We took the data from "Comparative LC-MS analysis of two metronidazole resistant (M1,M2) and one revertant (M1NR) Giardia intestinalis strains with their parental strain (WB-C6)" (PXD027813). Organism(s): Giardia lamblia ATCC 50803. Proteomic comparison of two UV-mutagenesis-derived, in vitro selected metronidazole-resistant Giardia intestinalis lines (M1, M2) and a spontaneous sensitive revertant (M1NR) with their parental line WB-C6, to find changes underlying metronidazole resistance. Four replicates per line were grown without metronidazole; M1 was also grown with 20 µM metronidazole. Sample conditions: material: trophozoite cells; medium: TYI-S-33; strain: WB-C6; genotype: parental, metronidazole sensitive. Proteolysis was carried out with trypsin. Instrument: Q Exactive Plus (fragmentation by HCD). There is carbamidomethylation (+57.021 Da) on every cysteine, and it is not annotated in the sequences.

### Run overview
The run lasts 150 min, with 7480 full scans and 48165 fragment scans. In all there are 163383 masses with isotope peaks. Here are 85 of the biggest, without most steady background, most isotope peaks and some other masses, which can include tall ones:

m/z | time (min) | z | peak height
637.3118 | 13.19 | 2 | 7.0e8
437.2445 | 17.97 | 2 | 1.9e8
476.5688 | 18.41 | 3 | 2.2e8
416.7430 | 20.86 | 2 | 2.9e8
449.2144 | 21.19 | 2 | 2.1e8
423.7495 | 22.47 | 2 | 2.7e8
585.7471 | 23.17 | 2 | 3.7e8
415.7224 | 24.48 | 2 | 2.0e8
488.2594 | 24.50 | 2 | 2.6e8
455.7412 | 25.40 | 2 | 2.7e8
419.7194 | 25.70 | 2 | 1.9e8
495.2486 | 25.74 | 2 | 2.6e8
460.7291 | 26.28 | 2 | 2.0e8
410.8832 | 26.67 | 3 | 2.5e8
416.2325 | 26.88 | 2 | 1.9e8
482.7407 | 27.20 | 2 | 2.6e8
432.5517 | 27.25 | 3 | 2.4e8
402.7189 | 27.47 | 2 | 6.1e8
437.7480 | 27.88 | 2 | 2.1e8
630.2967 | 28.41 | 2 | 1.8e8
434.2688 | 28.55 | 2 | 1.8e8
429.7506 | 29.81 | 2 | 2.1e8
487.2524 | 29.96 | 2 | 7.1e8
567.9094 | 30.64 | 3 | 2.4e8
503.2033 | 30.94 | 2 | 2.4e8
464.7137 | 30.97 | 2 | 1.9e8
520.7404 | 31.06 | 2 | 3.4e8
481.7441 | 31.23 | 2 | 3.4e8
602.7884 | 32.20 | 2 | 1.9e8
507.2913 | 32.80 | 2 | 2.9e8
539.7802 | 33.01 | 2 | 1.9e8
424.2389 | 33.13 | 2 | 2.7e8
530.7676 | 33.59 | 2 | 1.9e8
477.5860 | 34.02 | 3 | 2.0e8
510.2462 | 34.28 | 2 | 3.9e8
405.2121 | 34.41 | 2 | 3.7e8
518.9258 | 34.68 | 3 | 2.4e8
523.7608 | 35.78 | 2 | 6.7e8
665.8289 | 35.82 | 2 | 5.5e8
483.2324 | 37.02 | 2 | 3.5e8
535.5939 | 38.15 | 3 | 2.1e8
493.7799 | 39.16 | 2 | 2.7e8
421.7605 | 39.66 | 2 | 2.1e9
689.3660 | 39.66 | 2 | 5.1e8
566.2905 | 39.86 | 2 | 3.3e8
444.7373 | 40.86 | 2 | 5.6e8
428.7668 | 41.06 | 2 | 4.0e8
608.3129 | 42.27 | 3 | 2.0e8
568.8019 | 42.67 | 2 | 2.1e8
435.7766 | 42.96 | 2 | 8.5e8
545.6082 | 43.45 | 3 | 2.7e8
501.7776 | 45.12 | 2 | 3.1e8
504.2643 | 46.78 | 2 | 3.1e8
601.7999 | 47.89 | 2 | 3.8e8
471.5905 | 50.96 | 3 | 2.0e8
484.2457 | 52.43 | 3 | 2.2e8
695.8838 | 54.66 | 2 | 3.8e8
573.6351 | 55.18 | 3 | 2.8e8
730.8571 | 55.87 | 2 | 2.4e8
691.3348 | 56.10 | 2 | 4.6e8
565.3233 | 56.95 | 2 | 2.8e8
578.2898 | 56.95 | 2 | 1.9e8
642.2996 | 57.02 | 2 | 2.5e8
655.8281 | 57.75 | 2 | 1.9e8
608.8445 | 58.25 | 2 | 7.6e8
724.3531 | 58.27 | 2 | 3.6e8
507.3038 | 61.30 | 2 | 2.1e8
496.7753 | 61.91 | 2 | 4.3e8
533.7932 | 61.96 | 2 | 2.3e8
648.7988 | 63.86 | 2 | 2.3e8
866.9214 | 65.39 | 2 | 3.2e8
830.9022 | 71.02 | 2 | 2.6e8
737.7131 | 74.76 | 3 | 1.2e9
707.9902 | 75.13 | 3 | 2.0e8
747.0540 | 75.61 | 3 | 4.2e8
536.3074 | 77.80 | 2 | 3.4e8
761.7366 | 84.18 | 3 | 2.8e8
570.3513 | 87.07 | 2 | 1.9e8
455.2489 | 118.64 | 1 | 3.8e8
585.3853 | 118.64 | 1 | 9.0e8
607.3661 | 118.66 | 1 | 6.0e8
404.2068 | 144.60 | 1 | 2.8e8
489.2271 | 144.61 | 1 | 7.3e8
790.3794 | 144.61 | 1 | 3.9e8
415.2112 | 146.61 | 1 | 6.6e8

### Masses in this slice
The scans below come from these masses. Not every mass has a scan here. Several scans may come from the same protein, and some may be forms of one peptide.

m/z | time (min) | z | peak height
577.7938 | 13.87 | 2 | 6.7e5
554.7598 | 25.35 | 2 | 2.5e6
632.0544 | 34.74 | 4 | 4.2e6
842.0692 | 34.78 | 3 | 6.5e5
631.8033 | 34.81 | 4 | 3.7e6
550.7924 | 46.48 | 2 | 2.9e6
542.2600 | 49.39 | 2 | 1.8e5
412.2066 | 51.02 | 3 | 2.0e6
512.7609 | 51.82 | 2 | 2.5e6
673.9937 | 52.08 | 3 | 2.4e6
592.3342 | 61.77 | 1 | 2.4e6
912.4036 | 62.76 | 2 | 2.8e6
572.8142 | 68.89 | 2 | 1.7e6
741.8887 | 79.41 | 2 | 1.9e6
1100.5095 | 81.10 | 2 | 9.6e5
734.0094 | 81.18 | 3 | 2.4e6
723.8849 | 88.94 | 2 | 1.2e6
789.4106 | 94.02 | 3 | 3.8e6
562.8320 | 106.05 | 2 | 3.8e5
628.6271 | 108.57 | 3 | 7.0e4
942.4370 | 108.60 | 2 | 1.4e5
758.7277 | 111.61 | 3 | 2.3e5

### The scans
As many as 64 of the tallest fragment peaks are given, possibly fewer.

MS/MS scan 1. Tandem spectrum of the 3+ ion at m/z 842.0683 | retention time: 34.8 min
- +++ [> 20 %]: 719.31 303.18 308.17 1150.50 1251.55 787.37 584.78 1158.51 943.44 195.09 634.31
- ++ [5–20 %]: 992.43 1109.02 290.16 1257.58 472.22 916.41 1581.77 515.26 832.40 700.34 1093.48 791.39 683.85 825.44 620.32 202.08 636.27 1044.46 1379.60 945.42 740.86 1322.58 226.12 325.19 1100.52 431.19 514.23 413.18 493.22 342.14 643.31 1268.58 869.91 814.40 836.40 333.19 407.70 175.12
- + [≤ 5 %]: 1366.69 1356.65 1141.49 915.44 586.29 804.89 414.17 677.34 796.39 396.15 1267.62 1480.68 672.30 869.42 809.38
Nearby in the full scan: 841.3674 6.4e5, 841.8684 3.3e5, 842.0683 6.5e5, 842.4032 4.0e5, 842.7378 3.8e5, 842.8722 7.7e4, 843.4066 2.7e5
Putative IDs:
1) HGIPNASHEPQVVNQESGGAPDQR (0.99)
Labelled peaks:
- y1, 175.12
- y2, 303.18
- y4, 515.26
- y5, 586.29
- y6, 643.31
- y7, 700.34
- y8, 787.37
- y9, 916.41
- y10, 1044.46
- y11, 1158.51
- y12, 1257.58
- y13, 1356.65
- y15, 1581.77
- y15^2, 791.39
- y21^2, 1109.02
- b2, 195.09
- b3, 308.17
- b7, 677.34
- b8, 814.40
- b8^2, 407.70
- b9, 943.44
- b9^2, 472.22
- b11^2, 584.78
- b12, 1267.62
- b12^2, 634.31
- b13, 1366.69
- b13^2, 683.85
- b14^2, 740.86
- b15^2, 804.89
- b16^2, 869.42
- y10-NH3^2, 514.23
- y11-NH3, 1141.49
- y17-H2O^2, 915.44
- b3-H2O, 290.16
- b8-H2O, 796.39
- p-NH3^3, 836.40
- internal-PQ, 226.12
- internal-IPN, 325.19
- internal-PNASHE, 636.27
- b16^2 M+1, 869.91
Likely interfering peptide: SNTGATGTCIPECTGR (2+), giving b2 202.08, y3 333.19, b5 431.19, y4 493.22, y6 719.31, y7 832.40, y8 992.43, y9 1093.48, y10 1150.50, y11 1251.55, y12 1322.58, y13 1379.60

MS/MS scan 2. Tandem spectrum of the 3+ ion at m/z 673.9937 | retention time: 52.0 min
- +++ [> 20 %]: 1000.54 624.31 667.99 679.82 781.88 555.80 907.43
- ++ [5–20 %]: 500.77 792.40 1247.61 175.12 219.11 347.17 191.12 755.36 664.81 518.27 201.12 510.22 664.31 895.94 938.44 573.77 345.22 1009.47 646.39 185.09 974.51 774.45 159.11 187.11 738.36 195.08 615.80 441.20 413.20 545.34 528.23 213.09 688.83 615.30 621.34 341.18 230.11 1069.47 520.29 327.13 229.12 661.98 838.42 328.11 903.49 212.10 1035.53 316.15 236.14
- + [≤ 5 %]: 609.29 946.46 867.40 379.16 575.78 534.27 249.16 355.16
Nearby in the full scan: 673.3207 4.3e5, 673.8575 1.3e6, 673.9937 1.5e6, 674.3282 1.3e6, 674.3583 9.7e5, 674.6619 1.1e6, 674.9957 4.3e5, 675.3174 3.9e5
Putative IDs:
1) QTDLSVEPDKDGNTTLMR (0.99)
Labelled peaks:
- y1, 175.12
- y4, 520.29
- y5, 621.34
- y7, 792.40
- y8, 907.43
- y9, 1035.53
- y9^2, 518.27
- y10^2, 575.78
- y11, 1247.61
- y11^2, 624.31
- y12^2, 688.83
- y13^2, 738.36
- y14^2, 781.88
- y15^2, 838.42
- y16^2, 895.94
- y17^2, 946.46
- b2, 230.11
- y11-H2O^2, 615.30
- y11-NH3^2, 615.80
- y12-H2O^2, 679.82
- b2-H2O, 212.10
- b2-NH3, 213.09
- b3-H2O, 327.13
- b3-NH3, 328.11
- b4-NH3, 441.20
- b5-NH3, 528.23
- b7-H2O, 755.36
- p-H2O^3, 667.99
- internal-SV-CO, 159.11
- internal-SV, 187.11
- internal-LS, 201.12
- internal-DL, 229.12
- internal-DLS, 316.15
- internal-PDK, 341.18
- internal-SVEP, 413.20

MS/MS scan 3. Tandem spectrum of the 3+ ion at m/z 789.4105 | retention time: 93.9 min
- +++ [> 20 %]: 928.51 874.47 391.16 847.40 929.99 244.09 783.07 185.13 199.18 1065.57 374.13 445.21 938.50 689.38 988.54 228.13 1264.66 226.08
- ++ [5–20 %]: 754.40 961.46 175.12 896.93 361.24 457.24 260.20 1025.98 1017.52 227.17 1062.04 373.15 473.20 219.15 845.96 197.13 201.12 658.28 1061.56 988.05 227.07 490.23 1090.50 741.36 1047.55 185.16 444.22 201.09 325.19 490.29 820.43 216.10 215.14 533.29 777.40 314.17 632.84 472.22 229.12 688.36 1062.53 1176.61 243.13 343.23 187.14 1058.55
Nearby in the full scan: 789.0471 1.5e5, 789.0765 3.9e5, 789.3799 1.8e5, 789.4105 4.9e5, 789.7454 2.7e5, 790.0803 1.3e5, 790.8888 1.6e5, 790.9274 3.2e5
Putative IDs:
1) QDFVQGLAELAQHPQNVETIK at M+1 (0.99)
Labelled peaks:
- y2, 260.20
- y3, 361.24
- y4, 490.29
- y8, 928.51
- y9, 1065.57
- y9^2, 533.29
- y11, 1264.66
- y11^2, 632.84
- y12^2, 689.38
- y15^2, 845.96
- y16^2, 874.47
- y17^2, 938.50
- y19^2, 1061.56
- b2, 244.09
- b3, 391.16
- b4, 490.23
- y3-H2O, 343.23
- y9-H2O, 1047.55
- y10-NH3, 1176.61
- y17-NH3^2, 929.99
- b2-H2O, 226.08
- b2-NH3, 227.07
- b3-H2O, 373.15
- b3-NH3, 374.13
- b4-H2O, 472.22
- b4-NH3, 473.20
- b6-NH3, 658.28
- a2, 216.10
- p-H2O^3, 783.07
- internal-LA, 185.13
- internal-TI-CO, 187.14
- internal-TI-H2O, 197.13
- internal-AE, 201.09
- internal-VE-CO, 201.12
- internal-TI, 215.14
- internal-VQ, 228.13
- internal-VE, 229.12
- internal-EL, 243.13
- internal-LAE, 314.17

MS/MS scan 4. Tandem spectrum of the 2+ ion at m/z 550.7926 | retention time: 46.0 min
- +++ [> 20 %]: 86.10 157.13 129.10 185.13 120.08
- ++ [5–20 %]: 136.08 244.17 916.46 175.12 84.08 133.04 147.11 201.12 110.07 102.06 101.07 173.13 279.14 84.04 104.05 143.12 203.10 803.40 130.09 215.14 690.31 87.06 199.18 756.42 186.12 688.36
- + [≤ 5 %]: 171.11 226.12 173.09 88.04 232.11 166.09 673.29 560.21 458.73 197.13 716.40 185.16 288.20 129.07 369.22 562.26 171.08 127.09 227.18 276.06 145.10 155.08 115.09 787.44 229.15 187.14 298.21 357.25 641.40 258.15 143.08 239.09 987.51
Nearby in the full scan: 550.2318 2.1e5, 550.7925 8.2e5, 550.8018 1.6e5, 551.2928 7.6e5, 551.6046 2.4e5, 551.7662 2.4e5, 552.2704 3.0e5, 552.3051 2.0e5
Putative IDs:
1) AICDANVLPK (0.99)
Labelled peaks:
- y1, 147.11
- y2, 244.17
- y3, 357.25
- y6, 641.40
- y7, 756.42
- y8, 916.46
- y8^2, 458.73
- b2, 185.13
- y1-H2O, 129.10
- y1-NH3, 130.09
- a2, 157.13
- internal-CD, 276.06
- imm. K-NH3, 84.08
- imm. L/I, 86.10
- imm. N, 87.06
- imm. D, 88.04
- imm. C(cam), 133.04

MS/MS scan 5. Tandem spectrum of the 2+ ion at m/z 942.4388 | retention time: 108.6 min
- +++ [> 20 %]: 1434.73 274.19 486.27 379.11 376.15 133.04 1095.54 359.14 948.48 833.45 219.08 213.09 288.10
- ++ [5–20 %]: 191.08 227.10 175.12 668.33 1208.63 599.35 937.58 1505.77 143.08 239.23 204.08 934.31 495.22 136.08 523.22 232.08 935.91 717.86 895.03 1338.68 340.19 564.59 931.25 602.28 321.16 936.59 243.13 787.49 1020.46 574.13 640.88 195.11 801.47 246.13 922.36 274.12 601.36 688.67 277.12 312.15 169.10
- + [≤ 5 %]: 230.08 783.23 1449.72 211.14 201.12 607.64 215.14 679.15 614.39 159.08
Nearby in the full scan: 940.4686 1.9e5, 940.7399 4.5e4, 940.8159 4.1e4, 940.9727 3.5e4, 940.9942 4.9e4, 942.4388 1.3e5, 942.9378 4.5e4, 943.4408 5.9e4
Putative IDs:
1) SMCAPELFDSFIPDVR (0.99)
Labelled peaks:
- y1, 175.12
- y2, 274.19
- y4, 486.27
- y5, 599.35
- y7, 833.45
- y8, 948.48
- y9, 1095.54
- y10, 1208.63
- y12, 1434.73
- y12^2, 717.86
- y13, 1505.77
- b2, 219.08
- b3, 379.11
- a2, 191.08
- internal-AP, 169.10
- internal-CA-CO, 204.08
- internal-IP, 211.14
- internal-PD, 213.09
- internal-EL-CO, 215.14
- internal-PE, 227.10
- internal-CA, 232.08
- internal-EL, 243.13
- internal-PDV, 312.15
- internal-PEL, 340.19
- internal-PELFD, 602.28
- imm. C(cam), 133.04

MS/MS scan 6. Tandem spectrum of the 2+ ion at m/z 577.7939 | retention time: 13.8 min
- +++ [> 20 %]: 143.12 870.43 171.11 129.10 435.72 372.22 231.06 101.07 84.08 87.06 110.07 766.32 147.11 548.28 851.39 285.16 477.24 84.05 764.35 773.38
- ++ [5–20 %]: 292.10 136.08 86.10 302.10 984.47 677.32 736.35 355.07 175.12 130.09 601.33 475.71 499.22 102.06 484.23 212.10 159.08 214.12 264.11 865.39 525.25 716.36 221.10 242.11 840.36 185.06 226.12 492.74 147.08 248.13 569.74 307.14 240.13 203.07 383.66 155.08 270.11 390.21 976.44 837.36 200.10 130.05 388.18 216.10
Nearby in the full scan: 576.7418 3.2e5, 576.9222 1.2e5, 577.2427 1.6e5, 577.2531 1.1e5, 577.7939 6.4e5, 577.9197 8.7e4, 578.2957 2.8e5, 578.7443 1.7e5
Putative IDs:
1) AVNPGDTQPQK (0.99)
Labelled peaks:
- y1, 147.11
- y3, 372.22
- y5, 601.33
- y6, 716.36
- y7, 773.38
- y8, 870.43
- y8^2, 435.72
- y9, 984.47
- y9^2, 492.74
- b2, 171.11
- b3, 285.16
- y1-H2O, 129.10
- y1-NH3, 130.09
- y9-NH3^2, 484.23
- a2, 143.12
- internal-PG, 155.08
- internal-NP, 212.10
- internal-VN, 214.12
- internal-QP, 226.12
- internal-PGD, 270.11
- internal-PGDTQ, 499.22
- imm. Q-NH3, 84.05
- imm. K-NH3, 84.08
- imm. N, 87.06
- imm. Q, 101.07

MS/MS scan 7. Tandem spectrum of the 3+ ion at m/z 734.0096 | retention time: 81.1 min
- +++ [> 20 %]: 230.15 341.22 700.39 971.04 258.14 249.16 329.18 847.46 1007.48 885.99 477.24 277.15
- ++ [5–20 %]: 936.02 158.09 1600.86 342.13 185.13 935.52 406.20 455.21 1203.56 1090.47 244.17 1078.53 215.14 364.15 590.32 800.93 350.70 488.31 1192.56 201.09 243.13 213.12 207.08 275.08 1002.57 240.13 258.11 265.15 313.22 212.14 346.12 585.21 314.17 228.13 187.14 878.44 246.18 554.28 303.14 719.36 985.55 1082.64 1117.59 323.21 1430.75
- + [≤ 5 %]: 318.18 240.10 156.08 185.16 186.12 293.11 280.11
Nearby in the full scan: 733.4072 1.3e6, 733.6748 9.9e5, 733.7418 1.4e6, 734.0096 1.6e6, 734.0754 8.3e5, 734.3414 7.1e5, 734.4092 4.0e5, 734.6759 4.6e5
Putative IDs:
1) LYEAIEQCNACFPDEIVK at M+1 (0.99)
Labelled peaks:
- y2, 246.18
- y4, 488.31
- y6, 700.39
- y6^2, 350.70
- y7, 847.46
- y8, 1007.48
- y9, 1078.53
- y10, 1192.56
- b2, 277.15
- b3, 406.20
- b4, 477.24
- b5, 590.32
- b6, 719.36
- a2, 249.16
- internal-EAI, 314.17
- internal-PDE, 342.13
- internal-CNA, 346.12
- internal-YEA, 364.15
- internal-PDEI, 455.21
- internal-PDEIV, 554.28

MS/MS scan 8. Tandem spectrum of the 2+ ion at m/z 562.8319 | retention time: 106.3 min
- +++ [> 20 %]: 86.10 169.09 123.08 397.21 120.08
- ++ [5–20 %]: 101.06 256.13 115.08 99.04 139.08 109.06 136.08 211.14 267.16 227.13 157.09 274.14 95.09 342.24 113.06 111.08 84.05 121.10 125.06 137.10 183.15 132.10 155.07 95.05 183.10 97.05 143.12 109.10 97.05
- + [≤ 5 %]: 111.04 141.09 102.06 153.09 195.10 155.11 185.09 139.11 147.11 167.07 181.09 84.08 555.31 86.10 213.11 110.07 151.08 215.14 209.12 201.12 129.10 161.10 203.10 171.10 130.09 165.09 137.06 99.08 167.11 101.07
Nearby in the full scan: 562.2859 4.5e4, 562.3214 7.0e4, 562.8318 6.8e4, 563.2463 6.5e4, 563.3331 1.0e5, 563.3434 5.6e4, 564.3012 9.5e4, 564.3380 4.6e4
Putative IDs:
1) TTALPALDPLL (0.50)
2) something unlisted (0.50)
Labelled peaks:
- y1, 132.10
- y3, 342.24
- b2, 203.10
- b3, 274.14
- b6, 555.31
- b2-H2O, 185.09
- b3-H2O, 256.13
- internal-PALD, 397.21
- imm. L/I, 86.10

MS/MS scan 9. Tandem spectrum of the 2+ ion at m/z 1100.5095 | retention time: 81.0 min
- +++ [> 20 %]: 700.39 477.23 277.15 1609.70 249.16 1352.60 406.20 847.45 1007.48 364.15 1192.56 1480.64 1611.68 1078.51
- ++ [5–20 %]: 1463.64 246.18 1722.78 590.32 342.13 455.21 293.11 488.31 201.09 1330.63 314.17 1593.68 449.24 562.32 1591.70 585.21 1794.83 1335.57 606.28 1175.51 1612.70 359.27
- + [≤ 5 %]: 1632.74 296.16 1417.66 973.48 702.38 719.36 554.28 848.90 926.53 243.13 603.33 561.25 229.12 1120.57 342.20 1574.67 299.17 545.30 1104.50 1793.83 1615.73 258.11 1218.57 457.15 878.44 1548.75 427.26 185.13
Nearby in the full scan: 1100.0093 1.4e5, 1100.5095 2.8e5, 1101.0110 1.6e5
Putative IDs:
1) LYEAIEQCNACFPDEIVK at M+1 (0.99)
Labelled peaks:
- y2, 246.18
- y3, 359.27
- y4, 488.31
- y5, 603.33
- y6, 700.39
- y7, 847.45
- y8, 1007.48
- y9, 1078.51
- y10, 1192.56
- y11, 1352.60
- y12, 1480.64
- y13, 1609.70
- y14, 1722.78
- y15, 1793.83
- b2, 277.15
- b3, 406.20
- b4, 477.23
- b5, 590.32
- b6, 719.36
- y11-NH3, 1335.57
- y12-NH3, 1463.64
- y13-H2O, 1591.70
- b10-NH3, 1175.51
- a2, 249.16
- a4, 449.24
- a5, 562.32
- internal-AI, 185.13
- internal-EA, 201.09
- internal-IE, 243.13
- internal-EQ, 258.11
- internal-YE, 293.11
- internal-EAI-H2O, 296.16
- internal-EAI, 314.17
- internal-PDE, 342.13
- internal-EIV, 342.20
- internal-YEA, 364.15
- internal-PDEI, 455.21
- internal-PDEIV, 554.28
- y15 M+1, 1794.83

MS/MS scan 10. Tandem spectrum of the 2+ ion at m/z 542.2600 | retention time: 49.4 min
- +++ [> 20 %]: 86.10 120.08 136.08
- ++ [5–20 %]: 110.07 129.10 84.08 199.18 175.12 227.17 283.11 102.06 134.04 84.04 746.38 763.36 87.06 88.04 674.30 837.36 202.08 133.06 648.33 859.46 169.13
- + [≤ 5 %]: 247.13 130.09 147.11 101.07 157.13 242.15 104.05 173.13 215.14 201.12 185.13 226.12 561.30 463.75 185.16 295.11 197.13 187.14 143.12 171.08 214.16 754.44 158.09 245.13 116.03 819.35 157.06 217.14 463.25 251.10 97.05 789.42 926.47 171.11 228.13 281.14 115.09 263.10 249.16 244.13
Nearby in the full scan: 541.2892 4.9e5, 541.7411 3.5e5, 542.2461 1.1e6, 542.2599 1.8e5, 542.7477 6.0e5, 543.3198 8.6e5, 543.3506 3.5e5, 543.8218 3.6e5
Putative IDs: unknown

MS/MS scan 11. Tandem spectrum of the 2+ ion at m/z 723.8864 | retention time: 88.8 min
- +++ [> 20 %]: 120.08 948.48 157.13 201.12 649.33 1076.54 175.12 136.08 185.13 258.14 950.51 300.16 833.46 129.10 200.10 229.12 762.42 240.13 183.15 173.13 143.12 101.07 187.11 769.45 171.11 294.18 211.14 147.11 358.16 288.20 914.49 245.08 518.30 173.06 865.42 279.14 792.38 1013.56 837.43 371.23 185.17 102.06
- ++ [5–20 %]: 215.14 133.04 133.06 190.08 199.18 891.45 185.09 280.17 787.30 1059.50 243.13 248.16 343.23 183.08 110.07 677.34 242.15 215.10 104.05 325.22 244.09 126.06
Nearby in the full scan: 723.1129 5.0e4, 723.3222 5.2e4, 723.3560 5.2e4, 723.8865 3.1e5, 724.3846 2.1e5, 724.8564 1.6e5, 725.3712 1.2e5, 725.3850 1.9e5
Putative IDs:
1) LGSLQDAIMTEIR (0.99)
Labelled peaks:
- y1, 175.12
- y2, 288.20
- y5, 649.33
- y6, 762.42
- y7, 833.46
- y8, 948.48
- y9, 1076.54
- b2, 171.11
- b3, 258.14
- b4, 371.23
- b3-H2O, 240.13
- a2, 143.12
- a4, 343.23
- internal-DAI, 300.16
- imm. Q, 101.07
- imm. E, 102.06
- imm. M, 104.05

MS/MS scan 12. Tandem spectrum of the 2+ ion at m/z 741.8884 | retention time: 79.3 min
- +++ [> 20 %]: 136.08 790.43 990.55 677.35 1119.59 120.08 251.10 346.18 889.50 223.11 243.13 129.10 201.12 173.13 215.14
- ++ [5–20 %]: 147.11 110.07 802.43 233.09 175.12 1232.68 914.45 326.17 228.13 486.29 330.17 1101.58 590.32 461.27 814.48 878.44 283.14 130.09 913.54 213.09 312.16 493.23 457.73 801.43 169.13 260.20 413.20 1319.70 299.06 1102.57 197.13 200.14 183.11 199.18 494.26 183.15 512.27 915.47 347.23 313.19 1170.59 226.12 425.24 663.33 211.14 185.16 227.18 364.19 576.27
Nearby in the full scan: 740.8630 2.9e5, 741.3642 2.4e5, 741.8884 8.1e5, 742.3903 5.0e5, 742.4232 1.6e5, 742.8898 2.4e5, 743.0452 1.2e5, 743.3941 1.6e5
Putative IDs:
1) YSIETVLSENSIK (0.99)
Labelled peaks:
- y1, 147.11
- y2, 260.20
- y3, 347.23
- y4, 461.27
- y5, 590.32
- y6, 677.35
- y7, 790.43
- y8, 889.50
- y9, 990.55
- y10, 1119.59
- y11, 1232.68
- y12, 1319.70
- b2, 251.10
- b3, 364.19
- b4, 493.23
- y1-H2O, 129.10
- y1-NH3, 130.09
- y10-H2O, 1101.58
- y10-NH3, 1102.57
- b2-H2O, 233.09
- b3-H2O, 346.18
- b5-H2O, 576.27
- a2, 223.11
- internal-SI-CO, 173.13
- internal-SI-H2O, 183.11
- internal-SI, 201.12
- internal-IE-CO, 215.14
- internal-IE, 243.13
- internal-SIE-H2O, 312.16
- internal-SIE, 330.17
- imm. Y, 136.08

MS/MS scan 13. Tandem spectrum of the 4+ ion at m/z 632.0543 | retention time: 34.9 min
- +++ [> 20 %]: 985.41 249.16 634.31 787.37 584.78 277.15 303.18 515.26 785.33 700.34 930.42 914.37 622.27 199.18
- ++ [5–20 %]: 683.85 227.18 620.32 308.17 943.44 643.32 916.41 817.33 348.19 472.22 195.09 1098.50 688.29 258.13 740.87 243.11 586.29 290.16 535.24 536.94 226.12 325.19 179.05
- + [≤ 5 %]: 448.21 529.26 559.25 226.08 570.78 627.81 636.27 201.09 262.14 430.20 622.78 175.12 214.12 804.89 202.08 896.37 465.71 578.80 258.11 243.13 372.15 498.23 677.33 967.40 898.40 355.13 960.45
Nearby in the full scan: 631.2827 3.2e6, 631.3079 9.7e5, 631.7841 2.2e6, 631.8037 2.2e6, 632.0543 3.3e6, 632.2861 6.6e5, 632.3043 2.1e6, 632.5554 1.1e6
Putative IDs:
1) HGIPNASHEPQVVNQESGGAPDQR at M+1 (0.99)
Labelled peaks:
- y1, 175.12
- y2, 303.18
- y4, 515.26
- y4^2, 258.13
- y5, 586.29
- y6, 643.32
- y7, 700.34
- y8, 787.37
- y9, 916.41
- b2, 195.09
- b3, 308.17
- b7, 677.33
- b9, 943.44
- b9^2, 472.22
- b11^2, 584.78
- b12^2, 634.31
- b13^2, 683.85
- b14^2, 740.87
- b15^2, 804.89
- b15^3, 536.94
- y4-NH3, 498.23
- y9-H2O, 898.40
- b3-H2O, 290.16
- internal-SGG, 202.08
- internal-VN, 214.12
- internal-PQ, 226.12
- internal-NQ, 243.11
- internal-QE, 258.11
- internal-IPN, 325.19
- internal-PNASHE, 636.27

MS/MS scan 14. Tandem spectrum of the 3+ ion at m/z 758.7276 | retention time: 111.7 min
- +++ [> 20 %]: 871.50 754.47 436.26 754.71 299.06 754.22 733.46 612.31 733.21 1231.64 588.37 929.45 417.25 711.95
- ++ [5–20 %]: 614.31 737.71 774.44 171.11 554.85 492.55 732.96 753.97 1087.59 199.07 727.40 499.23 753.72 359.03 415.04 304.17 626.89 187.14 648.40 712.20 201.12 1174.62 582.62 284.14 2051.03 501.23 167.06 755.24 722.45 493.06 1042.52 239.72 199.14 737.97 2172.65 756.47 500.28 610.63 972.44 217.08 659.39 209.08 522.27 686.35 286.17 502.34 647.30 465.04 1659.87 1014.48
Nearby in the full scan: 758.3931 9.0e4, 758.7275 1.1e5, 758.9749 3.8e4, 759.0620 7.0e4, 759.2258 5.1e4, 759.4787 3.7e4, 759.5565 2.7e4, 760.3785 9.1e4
Putative IDs: no reliable match

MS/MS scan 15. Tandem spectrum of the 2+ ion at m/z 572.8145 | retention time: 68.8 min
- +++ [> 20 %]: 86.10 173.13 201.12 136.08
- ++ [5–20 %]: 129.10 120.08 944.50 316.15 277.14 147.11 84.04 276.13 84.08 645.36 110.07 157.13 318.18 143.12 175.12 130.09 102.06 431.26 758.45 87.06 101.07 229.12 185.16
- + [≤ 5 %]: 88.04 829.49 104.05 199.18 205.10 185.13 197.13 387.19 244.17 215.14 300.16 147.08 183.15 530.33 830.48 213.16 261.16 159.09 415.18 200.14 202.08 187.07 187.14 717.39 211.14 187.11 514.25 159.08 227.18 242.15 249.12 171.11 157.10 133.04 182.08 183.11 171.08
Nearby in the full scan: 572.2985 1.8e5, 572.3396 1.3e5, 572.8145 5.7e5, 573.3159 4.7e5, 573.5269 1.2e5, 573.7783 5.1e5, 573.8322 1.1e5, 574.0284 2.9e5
Putative IDs:
1) SLDAIDVLGNK (0.99)
Labelled peaks:
- y1, 147.11
- y2, 261.16
- y3, 318.18
- y4, 431.26
- y5, 530.33
- y6, 645.36
- y7, 758.45
- y9, 944.50
- b2, 201.12
- b3, 316.15
- b4, 387.19
- y1-H2O, 129.10
- y1-NH3, 130.09
- b2-H2O, 183.11
- a2, 173.13
- internal-LG-CO, 143.12
- internal-AI-CO, 157.13
- internal-DA-CO, 159.08
- internal-LG, 171.11
- internal-AI, 185.13
- internal-VL-CO, 185.16
- internal-DA, 187.07
- internal-VL, 213.16
- internal-LD, 229.12
- internal-LDA, 300.16
- internal-DAID, 415.18
- imm. K-NH3, 84.08
- imm. L/I, 86.10
- imm. N, 87.06
- imm. D, 88.04

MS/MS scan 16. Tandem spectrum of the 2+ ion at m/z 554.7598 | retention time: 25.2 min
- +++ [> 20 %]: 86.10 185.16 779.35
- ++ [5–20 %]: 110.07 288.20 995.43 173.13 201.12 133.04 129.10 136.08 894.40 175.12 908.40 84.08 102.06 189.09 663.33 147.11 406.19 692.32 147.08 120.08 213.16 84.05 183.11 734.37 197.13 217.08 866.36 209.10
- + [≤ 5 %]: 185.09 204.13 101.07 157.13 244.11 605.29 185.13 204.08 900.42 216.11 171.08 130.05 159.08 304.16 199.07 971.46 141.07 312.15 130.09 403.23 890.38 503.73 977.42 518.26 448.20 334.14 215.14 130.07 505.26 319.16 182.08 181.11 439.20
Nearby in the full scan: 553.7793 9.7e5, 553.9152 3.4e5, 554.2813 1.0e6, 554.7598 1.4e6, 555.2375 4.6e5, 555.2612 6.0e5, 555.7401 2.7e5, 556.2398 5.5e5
Putative IDs:
1) ISESSSDDLR (0.99)
Labelled peaks:
- y1, 175.12
- y2, 288.20
- y3, 403.23
- y4, 518.26
- y5, 605.29
- y6, 692.32
- y7, 779.35
- y8, 908.40
- y9, 995.43
- b2, 201.12
- y8-H2O, 890.38
- y9-H2O, 977.42
- b2-H2O, 183.11
- b3-H2O, 312.15
- a2, 173.13
- internal-SE-CO, 189.09
- internal-SE-H2O, 199.07
- internal-SE, 217.08
- imm. E-H2O, 84.05
- imm. L/I, 86.10
- imm. E, 102.06

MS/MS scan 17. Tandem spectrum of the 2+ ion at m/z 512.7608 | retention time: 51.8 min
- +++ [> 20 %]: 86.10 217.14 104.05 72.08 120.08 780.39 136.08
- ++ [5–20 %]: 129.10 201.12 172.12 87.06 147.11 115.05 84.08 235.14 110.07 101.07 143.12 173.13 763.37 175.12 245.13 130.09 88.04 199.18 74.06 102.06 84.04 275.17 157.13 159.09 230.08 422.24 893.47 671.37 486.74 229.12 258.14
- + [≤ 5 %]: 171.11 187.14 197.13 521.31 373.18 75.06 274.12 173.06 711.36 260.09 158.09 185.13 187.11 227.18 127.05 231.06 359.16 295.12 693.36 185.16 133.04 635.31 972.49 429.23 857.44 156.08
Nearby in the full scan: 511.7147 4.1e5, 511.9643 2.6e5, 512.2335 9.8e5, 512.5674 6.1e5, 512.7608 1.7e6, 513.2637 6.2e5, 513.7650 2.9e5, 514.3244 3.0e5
Putative IDs:
1) MLSGDVFQK (0.99)
Labelled peaks:
- y1, 147.11
- y2, 275.17
- y3, 422.24
- y4, 521.31
- y6, 693.36
- y7, 780.39
- y8, 893.47
- b2, 245.13
- y1-H2O, 129.10
- y1-NH3, 130.09
- y2-NH3, 258.14
- a2, 217.14
- internal-GD, 173.06
- internal-LS-CO, 173.13
- internal-LS, 201.12
- internal-SGD, 260.09
- internal-SGDV, 359.16
- imm. V, 72.08
- imm. Q-NH3, 84.04
- imm. K-NH3, 84.08
- imm. L/I, 86.10
- imm. D, 88.04
- imm. Q, 101.07
- imm. M, 104.05
- imm. F, 120.08

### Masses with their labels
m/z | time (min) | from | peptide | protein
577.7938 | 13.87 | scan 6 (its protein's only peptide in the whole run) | AVNPGDTQPQK | Uncharacterized protein (A0A644F8L6) (rests on one peptide)
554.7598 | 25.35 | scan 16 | ISESSSDDLR | Axoneme central apparatus protein (A8BQI0)
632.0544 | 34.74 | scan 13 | HGIPNASHEPQVVNQESGGAPDQR at M+1 | Kinase, NEK (A0A644F408)
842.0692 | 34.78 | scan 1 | HGIPNASHEPQVVNQESGGAPDQR | Kinase, NEK (A0A644F408)
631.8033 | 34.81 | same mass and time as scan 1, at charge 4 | HGIPNASHEPQVVNQESGGAPDQR | Kinase, NEK (A0A644F408)
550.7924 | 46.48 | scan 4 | AICDANVLPK | Axoneme central apparatus protein (A8BQI0)
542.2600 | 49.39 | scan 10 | no label | -
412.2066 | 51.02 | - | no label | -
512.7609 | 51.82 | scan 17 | MLSGDVFQK | Kinase, NEK (A0A644F408)
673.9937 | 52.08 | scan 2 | QTDLSVEPDKDGNTTLMR | Kinase, NEK (A0A644F408)
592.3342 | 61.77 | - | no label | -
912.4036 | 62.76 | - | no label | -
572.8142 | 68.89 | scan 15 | SLDAIDVLGNK | Kinase, NEK (A0A644F408)
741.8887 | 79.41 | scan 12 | YSIETVLSENSIK | Kinase, NEK (A0A644F408)
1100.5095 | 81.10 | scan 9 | LYEAIEQCNACFPDEIVK at M+1 | Axoneme central apparatus protein (A8BQI0)
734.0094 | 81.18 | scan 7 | LYEAIEQCNACFPDEIVK at M+1 | Axoneme central apparatus protein (A8BQI0)
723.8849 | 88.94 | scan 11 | LGSLQDAIMTEIR | Kinase, NEK (A0A644F408)
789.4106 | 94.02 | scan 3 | QDFVQGLAELAQHPQNVETIK at M+1 | Axoneme central apparatus protein (A8BQI0)
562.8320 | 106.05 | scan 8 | TTALPALDPLL (uncertain) | Axoneme central apparatus protein (A8BQI0), if the peptide is right
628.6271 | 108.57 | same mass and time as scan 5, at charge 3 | SMCAPELFDSFIPDVR | Kinase, NEK (A0A644F408)
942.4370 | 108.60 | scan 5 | SMCAPELFDSFIPDVR | Kinase, NEK (A0A644F408)
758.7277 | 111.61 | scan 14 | no label | -

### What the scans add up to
- Scans 1, 2, 5, 11, 12, 13, 15 and 17: 7 peptides of Kinase, NEK (GL50803_0015035, A0A644F408). These scans cover residues 10-22, 43-55, 175-199, 280-303, 309-326 and 460-470 of its 508 residues.
- Scans 3, 4, 7, 9 and 16: 4 peptides of Axoneme central apparatus protein (GL50803_0016202, A8BQI0). These scans cover residues 19-39, 374-383, 389-398 and 471-488 of its 502 residues. Scan 8 may belong here too.